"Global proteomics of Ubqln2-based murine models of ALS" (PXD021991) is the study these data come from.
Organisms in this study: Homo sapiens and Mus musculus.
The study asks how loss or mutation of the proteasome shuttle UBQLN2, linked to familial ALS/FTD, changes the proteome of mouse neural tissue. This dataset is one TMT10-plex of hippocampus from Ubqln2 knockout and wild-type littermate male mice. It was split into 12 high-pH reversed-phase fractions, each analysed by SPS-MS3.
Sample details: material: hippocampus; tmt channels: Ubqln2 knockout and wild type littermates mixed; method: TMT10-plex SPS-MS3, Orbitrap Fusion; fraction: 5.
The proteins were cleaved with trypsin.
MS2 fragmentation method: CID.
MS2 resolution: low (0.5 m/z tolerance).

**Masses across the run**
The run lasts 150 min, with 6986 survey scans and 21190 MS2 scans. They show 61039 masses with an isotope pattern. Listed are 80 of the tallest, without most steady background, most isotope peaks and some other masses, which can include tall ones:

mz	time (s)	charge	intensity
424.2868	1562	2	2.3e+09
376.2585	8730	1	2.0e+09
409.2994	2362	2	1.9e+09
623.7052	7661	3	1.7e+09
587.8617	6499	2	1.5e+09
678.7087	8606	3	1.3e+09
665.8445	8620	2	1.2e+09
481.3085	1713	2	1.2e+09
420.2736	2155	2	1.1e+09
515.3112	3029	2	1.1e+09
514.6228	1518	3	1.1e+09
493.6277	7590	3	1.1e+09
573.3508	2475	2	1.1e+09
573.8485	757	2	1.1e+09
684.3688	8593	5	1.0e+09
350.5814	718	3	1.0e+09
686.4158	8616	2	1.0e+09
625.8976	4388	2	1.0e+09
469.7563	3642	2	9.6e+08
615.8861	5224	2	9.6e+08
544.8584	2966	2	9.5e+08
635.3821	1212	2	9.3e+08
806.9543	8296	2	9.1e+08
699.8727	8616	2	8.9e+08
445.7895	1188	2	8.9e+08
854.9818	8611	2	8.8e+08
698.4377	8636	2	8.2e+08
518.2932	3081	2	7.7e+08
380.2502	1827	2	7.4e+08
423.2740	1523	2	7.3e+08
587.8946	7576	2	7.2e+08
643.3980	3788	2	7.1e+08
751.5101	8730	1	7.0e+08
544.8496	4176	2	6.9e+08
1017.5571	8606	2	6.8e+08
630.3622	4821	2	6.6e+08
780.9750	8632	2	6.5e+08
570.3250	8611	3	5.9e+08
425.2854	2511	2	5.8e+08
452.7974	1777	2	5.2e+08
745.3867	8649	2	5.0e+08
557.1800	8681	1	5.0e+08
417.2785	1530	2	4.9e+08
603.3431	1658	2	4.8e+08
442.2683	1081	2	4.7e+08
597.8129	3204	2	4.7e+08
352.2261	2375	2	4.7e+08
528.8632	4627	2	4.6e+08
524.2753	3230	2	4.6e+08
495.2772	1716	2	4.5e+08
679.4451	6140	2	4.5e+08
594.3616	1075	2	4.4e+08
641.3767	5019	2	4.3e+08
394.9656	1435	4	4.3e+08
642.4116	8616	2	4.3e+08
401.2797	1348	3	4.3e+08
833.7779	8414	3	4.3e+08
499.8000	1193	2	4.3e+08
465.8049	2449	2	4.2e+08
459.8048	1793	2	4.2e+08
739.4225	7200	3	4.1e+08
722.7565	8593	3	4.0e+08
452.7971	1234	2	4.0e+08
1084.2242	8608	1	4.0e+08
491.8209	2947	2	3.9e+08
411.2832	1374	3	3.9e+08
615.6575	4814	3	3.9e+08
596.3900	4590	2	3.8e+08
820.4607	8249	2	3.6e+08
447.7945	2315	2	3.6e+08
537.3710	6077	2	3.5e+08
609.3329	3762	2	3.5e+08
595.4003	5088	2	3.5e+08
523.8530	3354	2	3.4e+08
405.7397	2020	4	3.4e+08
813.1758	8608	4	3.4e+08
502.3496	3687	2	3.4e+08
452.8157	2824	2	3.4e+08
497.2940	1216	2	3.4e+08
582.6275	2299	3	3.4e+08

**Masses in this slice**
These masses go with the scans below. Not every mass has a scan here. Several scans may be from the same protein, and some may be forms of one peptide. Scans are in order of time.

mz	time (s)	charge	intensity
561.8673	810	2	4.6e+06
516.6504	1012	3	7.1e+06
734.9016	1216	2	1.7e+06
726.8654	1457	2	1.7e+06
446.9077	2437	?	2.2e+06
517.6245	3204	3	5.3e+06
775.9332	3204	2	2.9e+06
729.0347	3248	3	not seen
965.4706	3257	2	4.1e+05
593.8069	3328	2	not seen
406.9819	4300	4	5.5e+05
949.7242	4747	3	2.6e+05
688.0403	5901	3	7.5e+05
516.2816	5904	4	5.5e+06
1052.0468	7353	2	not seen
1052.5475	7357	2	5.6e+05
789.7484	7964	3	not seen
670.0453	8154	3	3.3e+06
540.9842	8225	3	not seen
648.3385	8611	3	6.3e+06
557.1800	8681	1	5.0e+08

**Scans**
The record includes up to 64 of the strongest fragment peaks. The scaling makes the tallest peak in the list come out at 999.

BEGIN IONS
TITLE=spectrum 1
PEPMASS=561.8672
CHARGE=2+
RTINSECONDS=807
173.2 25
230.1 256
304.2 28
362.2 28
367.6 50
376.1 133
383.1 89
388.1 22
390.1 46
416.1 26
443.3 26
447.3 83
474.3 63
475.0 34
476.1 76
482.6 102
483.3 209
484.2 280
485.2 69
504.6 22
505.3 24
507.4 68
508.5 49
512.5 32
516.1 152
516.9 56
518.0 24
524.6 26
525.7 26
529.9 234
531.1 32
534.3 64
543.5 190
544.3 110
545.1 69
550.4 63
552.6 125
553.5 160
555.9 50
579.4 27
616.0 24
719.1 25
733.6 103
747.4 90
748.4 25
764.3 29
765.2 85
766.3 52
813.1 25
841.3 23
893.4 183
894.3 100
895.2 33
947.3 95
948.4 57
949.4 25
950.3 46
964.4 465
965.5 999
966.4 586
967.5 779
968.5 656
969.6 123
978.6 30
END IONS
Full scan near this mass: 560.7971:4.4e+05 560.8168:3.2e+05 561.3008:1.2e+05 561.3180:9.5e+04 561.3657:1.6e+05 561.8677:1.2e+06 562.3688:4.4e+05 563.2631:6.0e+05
Ions assigned: no assignments
ID: unassigned

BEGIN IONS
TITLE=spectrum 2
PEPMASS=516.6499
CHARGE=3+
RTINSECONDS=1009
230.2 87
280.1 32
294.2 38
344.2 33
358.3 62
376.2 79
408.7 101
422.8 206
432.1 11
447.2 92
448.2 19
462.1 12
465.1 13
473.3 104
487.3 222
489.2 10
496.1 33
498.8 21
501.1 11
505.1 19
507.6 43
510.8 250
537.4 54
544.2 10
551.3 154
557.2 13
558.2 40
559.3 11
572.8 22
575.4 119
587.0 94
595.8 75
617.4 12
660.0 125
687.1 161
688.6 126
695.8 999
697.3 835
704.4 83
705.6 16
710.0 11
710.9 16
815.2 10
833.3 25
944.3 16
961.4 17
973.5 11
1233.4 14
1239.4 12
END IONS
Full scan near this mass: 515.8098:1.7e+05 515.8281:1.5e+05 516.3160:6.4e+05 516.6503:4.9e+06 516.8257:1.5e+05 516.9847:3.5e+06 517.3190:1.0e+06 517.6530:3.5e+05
Ions assigned: 294.2 = b1 2+; 376.2 = y1; 422.8 = b3 2+; 447.2 = y2; 448.2 = y2 M+1; 487.3 = b4 2+; 510.8 = precursor-H2O 3+; 551.3 = b5 2+; 558.2 = y3-NH3; 575.4 = y3; 587.0 = b6 2+; 697.3 = b2-H2O; 704.4 = y4; 833.3 = y5; 961.4 = y6; 973.5 = b4
ID: [TMT6plex]-K[TMT6plex]QEEQAK[TMT6plex] 99%
From: Regulator of nonsense transcripts 2 (Upf2, A2AT37)

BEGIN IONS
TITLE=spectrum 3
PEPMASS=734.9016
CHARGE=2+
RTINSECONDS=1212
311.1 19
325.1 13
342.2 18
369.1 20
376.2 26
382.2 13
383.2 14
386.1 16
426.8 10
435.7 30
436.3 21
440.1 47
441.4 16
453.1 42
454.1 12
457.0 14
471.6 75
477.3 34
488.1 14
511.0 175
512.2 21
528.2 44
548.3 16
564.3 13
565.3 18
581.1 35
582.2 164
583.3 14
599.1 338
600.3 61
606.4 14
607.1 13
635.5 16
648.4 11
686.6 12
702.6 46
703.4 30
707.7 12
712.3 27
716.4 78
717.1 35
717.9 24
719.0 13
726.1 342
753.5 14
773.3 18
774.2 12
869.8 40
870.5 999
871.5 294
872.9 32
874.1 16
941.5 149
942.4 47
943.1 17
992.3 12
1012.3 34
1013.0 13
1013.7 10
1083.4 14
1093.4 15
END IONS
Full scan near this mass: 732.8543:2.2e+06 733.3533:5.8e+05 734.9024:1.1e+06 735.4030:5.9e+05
Ions assigned: 376.2 = y1; 435.7 = y7 2+; 440.1 = b4-NH3; 477.3 = y2; 511.0 = b5-NH3; 512.2 = b5-NH3 M+1; 528.2 = b5; 581.1 = b6-H2O; 582.2 = b6-NH3; 583.3 = b6-NH3 M+1; 599.1 = b6; 716.4 = y5; 726.1 = precursor-H2O 2+; 870.5 = y7; 871.5 = y7 M+1; 941.5 = y8; 942.4 = y8 M+1
ID: QEQAAAPGPAATK[TMT6plex] 99%
From: Cell cycle exit and neuronal differentiation protein 1 (Cend1, Q9JKC6)

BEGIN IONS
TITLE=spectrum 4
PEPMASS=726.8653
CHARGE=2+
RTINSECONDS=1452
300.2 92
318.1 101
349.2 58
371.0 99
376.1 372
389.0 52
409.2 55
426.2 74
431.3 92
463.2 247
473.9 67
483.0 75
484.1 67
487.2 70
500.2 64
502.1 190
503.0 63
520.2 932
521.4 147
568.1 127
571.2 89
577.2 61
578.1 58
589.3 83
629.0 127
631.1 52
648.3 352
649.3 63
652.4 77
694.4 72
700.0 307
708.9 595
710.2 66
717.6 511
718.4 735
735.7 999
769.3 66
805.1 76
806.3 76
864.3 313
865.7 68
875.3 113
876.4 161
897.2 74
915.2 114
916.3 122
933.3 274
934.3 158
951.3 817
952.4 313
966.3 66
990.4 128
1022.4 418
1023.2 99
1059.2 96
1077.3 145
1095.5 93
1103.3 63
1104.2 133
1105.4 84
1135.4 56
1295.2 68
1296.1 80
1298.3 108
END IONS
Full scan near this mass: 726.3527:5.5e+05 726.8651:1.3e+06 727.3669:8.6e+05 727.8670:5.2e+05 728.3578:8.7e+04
Ions assigned: 318.1 = b3; 376.1 = y1; 431.3 = b4; 463.2 = y2; 502.1 = b5; 503.0 = b5 M+1; 520.2 = y3; 521.4 = y3 M+1; 571.2 = b6-H2O; 589.3 = b6; 648.3 = y4; 649.3 = y4 M+1; 717.6 = precursor-H2O 2+; 805.1 = b8; 864.3 = y6; 915.2 = b9-H2O; 916.3 = b9-NH3; 933.3 = b9; 934.3 = b9 M+1; 951.3 = y7; 952.4 = y7 M+1; 990.4 = b10; 1022.4 = y8; 1023.2 = y8 M+1; 1077.3 = b11; 1135.4 = y9
ID: MGELASESQGSK[TMT6plex] 99%
From: BAR/IMD domain-containing adapter protein 2 (Baiap2, Q8BKX1)

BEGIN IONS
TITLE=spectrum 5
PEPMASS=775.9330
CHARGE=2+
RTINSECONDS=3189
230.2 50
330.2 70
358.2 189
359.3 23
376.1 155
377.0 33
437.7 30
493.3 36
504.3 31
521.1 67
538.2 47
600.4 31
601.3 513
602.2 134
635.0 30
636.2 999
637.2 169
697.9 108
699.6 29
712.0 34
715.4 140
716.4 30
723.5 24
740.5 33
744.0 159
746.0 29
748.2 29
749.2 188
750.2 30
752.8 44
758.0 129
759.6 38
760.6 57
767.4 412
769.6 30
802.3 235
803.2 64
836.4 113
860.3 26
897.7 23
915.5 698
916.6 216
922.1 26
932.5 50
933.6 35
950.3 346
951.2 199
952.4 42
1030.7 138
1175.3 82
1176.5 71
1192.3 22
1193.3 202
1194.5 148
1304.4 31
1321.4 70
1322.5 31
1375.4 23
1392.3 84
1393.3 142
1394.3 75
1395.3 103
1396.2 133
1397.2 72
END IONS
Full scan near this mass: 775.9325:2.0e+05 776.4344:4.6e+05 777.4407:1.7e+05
Ions assigned: 330.2 = a1; 376.1 = y1; 377.0 = y1 M+1; 493.3 = a2; 521.1 = b2; 601.3 = y3; 602.2 = y3 M+1; 636.2 = b3; 637.2 = b3 M+1; 715.4 = y4; 716.4 = y4 M+1; 749.2 = b4; 750.2 = b4 M+1; 802.3 = y5; 803.2 = y5 M+1; 836.4 = b5; 915.5 = y6; 916.6 = y6 M+1; 932.5 = b6-H2O; 933.6 = b6-H2O M+1; 950.3 = b6; 951.2 = b6 M+1; 1175.3 = b8; 1193.3 = y8; 1194.5 = y8 M+1
ID: [TMT6plex]-QYDISNPQK[TMT6plex] 99%
From: Selenium-binding protein 2 (Selenbp2, Q63836) (or a close relative)

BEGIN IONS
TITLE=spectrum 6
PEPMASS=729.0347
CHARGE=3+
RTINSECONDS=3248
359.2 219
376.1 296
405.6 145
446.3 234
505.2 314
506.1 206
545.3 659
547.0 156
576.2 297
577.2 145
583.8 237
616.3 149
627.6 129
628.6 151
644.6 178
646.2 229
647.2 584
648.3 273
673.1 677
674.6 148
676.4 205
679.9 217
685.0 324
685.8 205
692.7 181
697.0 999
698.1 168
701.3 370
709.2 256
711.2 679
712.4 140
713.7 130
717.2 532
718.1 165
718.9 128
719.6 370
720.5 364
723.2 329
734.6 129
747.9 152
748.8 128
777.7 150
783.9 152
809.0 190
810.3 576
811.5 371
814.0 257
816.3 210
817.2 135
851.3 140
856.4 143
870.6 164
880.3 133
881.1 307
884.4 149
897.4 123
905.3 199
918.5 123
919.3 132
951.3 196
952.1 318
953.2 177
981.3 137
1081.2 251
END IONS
Ions assigned: 359.2 = y3; 446.3 = y4; 616.3 = y6; 673.1 = y7; 685.0 = y13 2+; 723.2 = precursor-H2O 3+; 810.3 = y8; 811.5 = y8 M+1; 814.0 = b14 2+; 816.3 = b6; 817.2 = b6 M+1; 870.6 = b15 2+; 884.4 = y17 2+; 897.4 = y9
ID: [TMT6plex]-TSPLTSPTNC[Carbamidomethyl]SHGGLSPSR 99%
From: CLIP-associating protein 1 (Clasp1, Q80TV8)

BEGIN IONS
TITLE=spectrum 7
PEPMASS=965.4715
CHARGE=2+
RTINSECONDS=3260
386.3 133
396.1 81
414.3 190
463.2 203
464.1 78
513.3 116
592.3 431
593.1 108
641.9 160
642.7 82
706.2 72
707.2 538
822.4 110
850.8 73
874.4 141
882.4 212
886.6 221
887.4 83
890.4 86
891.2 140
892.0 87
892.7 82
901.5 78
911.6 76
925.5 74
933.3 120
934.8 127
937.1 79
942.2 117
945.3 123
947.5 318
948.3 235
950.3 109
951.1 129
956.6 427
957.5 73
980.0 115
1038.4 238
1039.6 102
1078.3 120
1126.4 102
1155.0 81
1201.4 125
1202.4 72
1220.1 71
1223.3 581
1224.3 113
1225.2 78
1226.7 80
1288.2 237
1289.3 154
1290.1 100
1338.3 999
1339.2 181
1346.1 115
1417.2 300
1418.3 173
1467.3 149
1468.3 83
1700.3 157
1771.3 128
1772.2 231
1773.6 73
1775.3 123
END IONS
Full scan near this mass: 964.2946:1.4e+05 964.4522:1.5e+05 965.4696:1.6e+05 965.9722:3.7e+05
Ions assigned: 396.1 = b2-H2O; 463.2 = y2; 464.1 = y2 M+1; 592.3 = y3; 641.9 = b4; 707.2 = y4; 822.4 = y5; 951.1 = y6; 956.6 = precursor-H2O 2+; 1038.4 = y7; 1201.4 = y8; 1202.4 = y8 M+1; 1223.3 = b9; 1224.3 = b9 M+1; 1288.2 = y9; 1289.3 = y9 M+1; 1338.3 = b10; 1339.2 = b10 M+1; 1417.2 = y10; 1418.3 = y10 M+1; 1467.3 = b11; 1468.3 = b11 M+1
ID: [TMT6plex]-PSVESYSEDDESK[TMT6plex] 99%
From: Adenomatous polyposis coli protein (Apc, Q61315)

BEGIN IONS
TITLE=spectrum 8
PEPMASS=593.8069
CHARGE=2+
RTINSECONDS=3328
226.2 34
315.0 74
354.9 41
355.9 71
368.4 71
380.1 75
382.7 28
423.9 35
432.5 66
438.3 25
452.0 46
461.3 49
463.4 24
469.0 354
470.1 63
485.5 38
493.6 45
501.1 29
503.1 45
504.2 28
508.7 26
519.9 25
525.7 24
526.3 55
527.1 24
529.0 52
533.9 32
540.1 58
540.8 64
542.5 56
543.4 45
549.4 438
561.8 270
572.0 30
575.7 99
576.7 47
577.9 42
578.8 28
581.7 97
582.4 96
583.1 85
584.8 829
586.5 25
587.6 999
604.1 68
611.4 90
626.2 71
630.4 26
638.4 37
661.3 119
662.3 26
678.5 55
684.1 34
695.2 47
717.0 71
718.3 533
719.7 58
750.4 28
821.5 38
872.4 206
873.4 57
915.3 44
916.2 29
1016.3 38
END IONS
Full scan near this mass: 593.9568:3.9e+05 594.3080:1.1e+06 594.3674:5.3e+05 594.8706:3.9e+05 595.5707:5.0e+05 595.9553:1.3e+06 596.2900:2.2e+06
Ions assigned: 315.0 = y3; 452.0 = y5-NH3; 469.0 = y5; 470.1 = y5 M+1; 503.1 = b2; 583.1 = y7; 584.8 = precursor-H2O 2+; 604.1 = b3; 661.3 = b4; 662.3 = b4 M+1; 718.3 = b5; 872.4 = b7; 873.4 = b7 M+1
ID: [TMT6plex]-SWTGGPGPQA 95%
From: Gene model 561, (NCBI) (Smim26, Q3V460)

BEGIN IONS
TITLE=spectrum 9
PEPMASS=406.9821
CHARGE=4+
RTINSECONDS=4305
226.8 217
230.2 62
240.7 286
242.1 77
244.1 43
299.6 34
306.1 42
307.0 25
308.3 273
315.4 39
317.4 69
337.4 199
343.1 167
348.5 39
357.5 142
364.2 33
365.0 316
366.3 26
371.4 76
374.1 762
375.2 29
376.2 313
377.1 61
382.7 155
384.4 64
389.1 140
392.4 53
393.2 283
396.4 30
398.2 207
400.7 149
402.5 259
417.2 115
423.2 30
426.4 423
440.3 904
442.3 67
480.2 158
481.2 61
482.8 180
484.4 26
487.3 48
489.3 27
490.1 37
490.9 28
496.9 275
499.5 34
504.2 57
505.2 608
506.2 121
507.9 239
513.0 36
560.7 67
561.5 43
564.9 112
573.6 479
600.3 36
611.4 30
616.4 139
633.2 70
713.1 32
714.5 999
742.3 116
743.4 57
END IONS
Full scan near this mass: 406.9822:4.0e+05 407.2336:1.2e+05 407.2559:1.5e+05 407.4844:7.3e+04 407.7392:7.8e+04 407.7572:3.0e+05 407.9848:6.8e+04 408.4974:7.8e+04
Ions assigned: 240.7 = b2 2+; 343.1 = b1; 374.1 = y4 2+ or b7 3+; 376.2 = y1; 377.1 = y1 M+1; 382.7 = y7 3+; 402.5 = precursor-H2O 4+; 417.2 = b8 3+; 440.3 = b5 2+; 442.3 = y5 2+; 480.2 = b2; 481.2 = b2 M+1; 496.9 = b6 2+; 505.2 = y2; 506.2 = y2 M+1; 507.9 = y6 2+; 573.6 = y7 2+; 611.4 = b3; 742.3 = b4; 743.4 = b4 M+1
ID: [TMT6plex]-LHMMHIQEK[TMT6plex] 99%
From: Ephrin type-A receptor 6 (Epha6, Q62413)

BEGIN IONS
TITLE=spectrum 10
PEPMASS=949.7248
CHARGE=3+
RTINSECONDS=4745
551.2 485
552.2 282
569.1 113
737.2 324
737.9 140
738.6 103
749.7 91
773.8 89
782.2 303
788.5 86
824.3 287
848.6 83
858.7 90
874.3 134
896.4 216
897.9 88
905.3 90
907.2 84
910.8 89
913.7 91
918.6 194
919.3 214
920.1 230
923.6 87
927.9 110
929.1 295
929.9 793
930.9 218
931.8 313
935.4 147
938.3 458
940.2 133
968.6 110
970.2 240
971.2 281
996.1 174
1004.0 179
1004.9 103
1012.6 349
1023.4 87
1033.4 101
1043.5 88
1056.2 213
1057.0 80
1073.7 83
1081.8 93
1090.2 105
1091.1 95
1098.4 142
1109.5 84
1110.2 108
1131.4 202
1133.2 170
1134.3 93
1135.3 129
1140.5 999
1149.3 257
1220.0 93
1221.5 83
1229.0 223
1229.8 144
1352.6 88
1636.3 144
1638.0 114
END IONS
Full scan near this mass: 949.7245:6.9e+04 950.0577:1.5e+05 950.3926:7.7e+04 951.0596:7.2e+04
Ions assigned: 551.2 = y4; 737.2 = y6; 782.2 = b4; 824.3 = y7; 919.3 = b14 2+; 970.2 = b6; 1012.6 = b16 2+; 1033.4 = y19 2+; 1133.2 = b7; 1134.3 = b7 M+1; 1149.3 = b19 2+; 1229.0 = b20 2+; 1636.3 = b12
ID: [TMT6plex]-YEPYGMYSDDDANSDASSVC[Carbamidomethyl]SER 90%
From: CLIP-associating protein 1 (Clasp1, Q80TV8)

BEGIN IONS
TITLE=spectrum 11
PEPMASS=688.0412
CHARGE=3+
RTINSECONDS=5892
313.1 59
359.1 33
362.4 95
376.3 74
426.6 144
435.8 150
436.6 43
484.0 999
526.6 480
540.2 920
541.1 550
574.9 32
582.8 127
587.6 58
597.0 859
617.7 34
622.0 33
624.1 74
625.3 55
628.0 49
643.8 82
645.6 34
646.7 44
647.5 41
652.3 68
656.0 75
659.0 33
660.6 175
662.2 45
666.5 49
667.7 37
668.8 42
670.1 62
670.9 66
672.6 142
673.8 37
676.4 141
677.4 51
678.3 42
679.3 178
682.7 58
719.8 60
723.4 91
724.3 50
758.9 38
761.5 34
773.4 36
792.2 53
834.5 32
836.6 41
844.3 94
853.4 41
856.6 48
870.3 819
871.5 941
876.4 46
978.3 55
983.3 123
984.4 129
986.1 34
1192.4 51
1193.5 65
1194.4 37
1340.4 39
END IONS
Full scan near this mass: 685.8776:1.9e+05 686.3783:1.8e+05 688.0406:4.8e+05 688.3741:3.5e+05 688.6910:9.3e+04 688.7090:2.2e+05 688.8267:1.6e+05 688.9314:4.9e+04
Ions assigned: 359.1 = b1; 362.4 = b4 2+; 426.6 = b5 2+ or y7-H2O 2+; 435.8 = y7 2+; 484.0 = b6 2+; 540.2 = b7 2+; 597.0 = b8 2+; 624.1 = b3; 719.8 = y12 2+; 723.4 = b4; 724.3 = b4 M+1; 758.9 = b11 2+; 773.4 = y6; 870.3 = y7; 871.5 = b13 2+; 983.3 = y8
ID: [TMT6plex]-EQHVQDIIPINSHFR 99%
From: Inositol polyphosphate 5-phosphatase OCRL (Ocrl, Q6NVF0)

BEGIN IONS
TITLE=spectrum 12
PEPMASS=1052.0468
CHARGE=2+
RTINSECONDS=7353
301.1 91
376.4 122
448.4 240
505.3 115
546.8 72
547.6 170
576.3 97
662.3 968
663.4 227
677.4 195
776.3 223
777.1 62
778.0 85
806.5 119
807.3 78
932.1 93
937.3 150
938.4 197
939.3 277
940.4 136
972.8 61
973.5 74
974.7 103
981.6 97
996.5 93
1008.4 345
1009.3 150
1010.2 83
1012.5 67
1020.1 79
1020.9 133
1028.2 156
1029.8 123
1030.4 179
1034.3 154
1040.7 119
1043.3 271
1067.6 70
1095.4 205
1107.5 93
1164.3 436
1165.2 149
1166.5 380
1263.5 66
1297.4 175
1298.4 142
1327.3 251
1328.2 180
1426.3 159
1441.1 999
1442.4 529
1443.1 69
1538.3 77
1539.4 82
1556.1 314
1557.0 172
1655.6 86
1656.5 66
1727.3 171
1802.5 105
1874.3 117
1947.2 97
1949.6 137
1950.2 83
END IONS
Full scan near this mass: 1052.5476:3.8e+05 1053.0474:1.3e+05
Ions assigned: 301.1 = b1; 376.4 = y1; 505.3 = y2; 576.3 = y3; 662.3 = b4; 663.4 = b4 M+1; 677.4 = y4; 776.3 = b5; 777.1 = b5 M+1; 806.5 = y5; 807.3 = y5 M+1; 937.3 = y6; 939.3 = b6; 940.4 = b6 M+1; 996.5 = b7; 1008.4 = y7; 1009.3 = y7 M+1; 1043.3 = precursor-H2O 2+; 1067.6 = a8; 1095.4 = b8; 1107.5 = y8; 1164.3 = y9; 1165.2 = y9 M+1; 1166.5 = b9; 1297.4 = b10; 1298.4 = b10 M+1; 1655.6 = y13; 1656.5 = y13 M+1; 1802.5 = y14
ID: [TMT6plex]-AFVDNYGVAMETAEK[TMT6plex] 99%
From: Breakpoint cluster region protein (Bcr, Q6PAJ1)

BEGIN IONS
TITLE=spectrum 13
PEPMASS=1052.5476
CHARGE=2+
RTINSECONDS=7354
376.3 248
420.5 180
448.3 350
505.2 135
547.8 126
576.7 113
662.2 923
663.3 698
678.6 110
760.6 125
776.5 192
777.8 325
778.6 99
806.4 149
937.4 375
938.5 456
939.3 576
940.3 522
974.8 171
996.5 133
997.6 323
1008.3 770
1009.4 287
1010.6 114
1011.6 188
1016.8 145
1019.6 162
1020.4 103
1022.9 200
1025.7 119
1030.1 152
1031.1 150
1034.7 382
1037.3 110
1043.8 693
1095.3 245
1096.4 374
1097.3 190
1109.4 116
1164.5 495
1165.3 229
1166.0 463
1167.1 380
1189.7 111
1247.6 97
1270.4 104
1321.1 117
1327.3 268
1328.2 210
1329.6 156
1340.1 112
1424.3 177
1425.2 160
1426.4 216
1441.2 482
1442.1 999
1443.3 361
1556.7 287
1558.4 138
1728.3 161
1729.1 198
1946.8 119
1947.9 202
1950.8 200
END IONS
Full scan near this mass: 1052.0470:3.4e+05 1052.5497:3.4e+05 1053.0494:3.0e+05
Ions assigned: 376.3 = y1; 448.3 = b2; 505.2 = y2; 662.2 = b4; 776.5 = b5; 806.4 = y5; 937.4 = y6; 939.3 = b6; 996.5 = b7; 1008.3 = y7; 1009.4 = y7 M+1; 1043.8 = precursor-NH3 2+; 1095.3 = b8; 1164.5 = y9; 1426.4 = b11; 1556.7 = y12
ID: [TMT6plex]-AFVDNYGVAMETAEK[TMT6plex] via the M+1 peak 99%
From: Breakpoint cluster region protein (Bcr, Q6PAJ1)

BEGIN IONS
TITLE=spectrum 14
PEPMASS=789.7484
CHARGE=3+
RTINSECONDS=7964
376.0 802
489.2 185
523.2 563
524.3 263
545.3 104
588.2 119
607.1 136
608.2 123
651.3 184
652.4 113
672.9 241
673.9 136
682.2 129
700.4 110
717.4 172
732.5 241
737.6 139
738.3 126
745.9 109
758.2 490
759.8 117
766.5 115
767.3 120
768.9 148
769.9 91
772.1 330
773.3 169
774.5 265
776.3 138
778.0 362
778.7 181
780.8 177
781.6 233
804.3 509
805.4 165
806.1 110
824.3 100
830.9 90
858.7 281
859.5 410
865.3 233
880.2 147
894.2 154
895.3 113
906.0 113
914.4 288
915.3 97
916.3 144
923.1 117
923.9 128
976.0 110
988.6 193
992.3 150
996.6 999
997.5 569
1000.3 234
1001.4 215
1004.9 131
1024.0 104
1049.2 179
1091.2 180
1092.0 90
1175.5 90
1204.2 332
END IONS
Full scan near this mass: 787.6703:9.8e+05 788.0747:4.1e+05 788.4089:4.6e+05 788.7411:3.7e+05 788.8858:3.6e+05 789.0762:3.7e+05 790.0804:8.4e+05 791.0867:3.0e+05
Ions assigned: 376.0 = y1; 523.2 = y2; 524.3 = y2 M+1; 651.3 = y3; 672.9 = b11 2+; 717.4 = b4; 776.3 = a5; 804.3 = b5; 805.4 = b5 M+1; 923.1 = b15 2+; 996.6 = b16 2+
ID: [TMT6plex]-MENLSPVSSGLENEQFK[TMT6plex] 99%
From: Protein phosphatase 1E (Ppm1e, Q80TL0)

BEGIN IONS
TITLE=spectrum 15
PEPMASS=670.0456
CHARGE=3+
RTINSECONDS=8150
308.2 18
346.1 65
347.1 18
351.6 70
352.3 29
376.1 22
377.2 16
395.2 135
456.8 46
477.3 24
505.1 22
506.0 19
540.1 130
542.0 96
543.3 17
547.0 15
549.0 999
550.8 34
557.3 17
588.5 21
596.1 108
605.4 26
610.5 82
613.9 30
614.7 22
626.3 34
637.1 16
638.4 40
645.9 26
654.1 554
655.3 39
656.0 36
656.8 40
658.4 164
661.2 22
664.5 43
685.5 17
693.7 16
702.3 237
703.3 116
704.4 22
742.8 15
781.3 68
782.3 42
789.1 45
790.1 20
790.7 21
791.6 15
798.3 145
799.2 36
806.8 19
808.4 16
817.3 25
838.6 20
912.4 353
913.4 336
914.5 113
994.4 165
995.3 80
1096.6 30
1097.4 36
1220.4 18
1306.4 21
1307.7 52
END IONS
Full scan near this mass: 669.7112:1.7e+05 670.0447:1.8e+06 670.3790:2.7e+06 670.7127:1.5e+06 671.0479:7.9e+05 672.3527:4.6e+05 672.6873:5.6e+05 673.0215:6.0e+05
Ions assigned: 376.1 = y1; 395.2 = y5 2+; 477.3 = y2; 505.1 = b7 2+; 540.1 = y8-H2O 2+ or y8-NH3 2+; 549.0 = y8 2+; 610.5 = b9 2+; 654.1 = b10 2+; 702.3 = y4; 703.3 = y4 M+1; 781.3 = b5; 782.3 = b5 M+1; 912.4 = b6; 1096.6 = y8; 1306.4 = b10
ID: [TMT6plex]-SYTSLMPPLSPQTK[TMT6plex] 99%
From: Ras association (RalGDS/AF-6) and pleckstrin homology domains 1 (Raph1, F2Z3U3)

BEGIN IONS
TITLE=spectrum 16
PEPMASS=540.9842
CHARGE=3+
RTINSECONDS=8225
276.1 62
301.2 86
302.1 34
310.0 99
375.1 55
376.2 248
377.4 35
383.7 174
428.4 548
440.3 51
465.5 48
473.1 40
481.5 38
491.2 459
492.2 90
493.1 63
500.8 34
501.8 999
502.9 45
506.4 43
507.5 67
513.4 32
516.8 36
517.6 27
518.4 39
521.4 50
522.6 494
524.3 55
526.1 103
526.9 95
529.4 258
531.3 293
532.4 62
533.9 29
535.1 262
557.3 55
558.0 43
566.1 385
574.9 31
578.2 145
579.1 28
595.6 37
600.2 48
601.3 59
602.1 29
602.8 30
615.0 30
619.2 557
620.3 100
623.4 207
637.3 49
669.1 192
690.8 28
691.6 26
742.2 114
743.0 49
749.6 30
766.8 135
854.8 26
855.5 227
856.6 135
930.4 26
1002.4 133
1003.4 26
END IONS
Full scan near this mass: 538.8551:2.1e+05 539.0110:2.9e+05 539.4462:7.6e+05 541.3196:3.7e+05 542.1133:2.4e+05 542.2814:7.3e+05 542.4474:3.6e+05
Ions assigned: 310.0 = y3 2+; 376.2 = y1; 377.4 = y1 M+1; 383.7 = y4 2+; 428.4 = b6 2+; 440.3 = y5 2+; 491.2 = y2; 492.2 = y2 M+1; 501.8 = b7 2+; 531.3 = b3; 532.4 = b3 M+1; 535.1 = precursor-H2O 3+; 566.1 = b8 2+; 601.3 = y3-H2O; 619.2 = y3; 620.3 = y3 M+1; 623.4 = b9 2+; 742.2 = b5; 855.5 = b6; 856.6 = b6 M+1; 1002.4 = b7; 1003.4 = b7 M+1
ID: [TMT6plex]-TSLPNLFQDK[TMT6plex] 99%
From: Ubiquitin carboxyl-terminal hydrolase 48 (Usp48, Q3V0C5)

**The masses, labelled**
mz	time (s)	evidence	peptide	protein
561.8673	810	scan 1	unassigned	-
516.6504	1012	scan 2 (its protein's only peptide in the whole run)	[TMT6plex]-K[TMT6plex]QEEQAK[TMT6plex]	Upf2 (rests on one peptide)
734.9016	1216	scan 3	QEQAAAPGPAATK[TMT6plex]	Cend1
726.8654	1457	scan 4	MGELASESQGSK[TMT6plex]	Baiap2
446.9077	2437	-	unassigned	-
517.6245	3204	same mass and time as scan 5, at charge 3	[TMT6plex]-QYDISNPQK[TMT6plex]	Selenbp2 (or a close relative)
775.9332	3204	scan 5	[TMT6plex]-QYDISNPQK[TMT6plex]	Selenbp2 (or a close relative)
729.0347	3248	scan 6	[TMT6plex]-TSPLTSPTNC[Carbamidomethyl]SHGGLSPSR	Clasp1
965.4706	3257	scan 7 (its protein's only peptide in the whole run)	[TMT6plex]-PSVESYSEDDESK[TMT6plex]	Apc (rests on one peptide)
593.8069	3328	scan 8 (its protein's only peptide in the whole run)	[TMT6plex]-SWTGGPGPQA	Smim26 (rests on one peptide)
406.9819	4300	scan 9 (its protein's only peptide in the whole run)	[TMT6plex]-LHMMHIQEK[TMT6plex]	Epha6 (rests on one peptide)
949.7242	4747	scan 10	[TMT6plex]-YEPYGMYSDDDANSDASSVC[Carbamidomethyl]SER	Clasp1
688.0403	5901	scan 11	[TMT6plex]-EQHVQDIIPINSHFR	Ocrl
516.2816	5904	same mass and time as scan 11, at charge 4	[TMT6plex]-EQHVQDIIPINSHFR	Ocrl
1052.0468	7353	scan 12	[TMT6plex]-AFVDNYGVAMETAEK[TMT6plex]	Bcr
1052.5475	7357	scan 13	[TMT6plex]-AFVDNYGVAMETAEK[TMT6plex] via the M+1 peak	Bcr
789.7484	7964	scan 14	[TMT6plex]-MENLSPVSSGLENEQFK[TMT6plex]	Ppm1e
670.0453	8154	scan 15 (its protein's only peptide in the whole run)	[TMT6plex]-SYTSLMPPLSPQTK[TMT6plex]	Raph1 (rests on one peptide)
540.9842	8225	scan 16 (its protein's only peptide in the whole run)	[TMT6plex]-TSLPNLFQDK[TMT6plex]	Usp48 (rests on one peptide)
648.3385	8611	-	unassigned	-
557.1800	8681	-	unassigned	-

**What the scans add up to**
- Scans 6 and 10: 2 peptides of CLIP-associating protein 1 (Clasp1, Q80TV8). These scans cover residues 813-835 and 1105-1123 of its 1535 residues.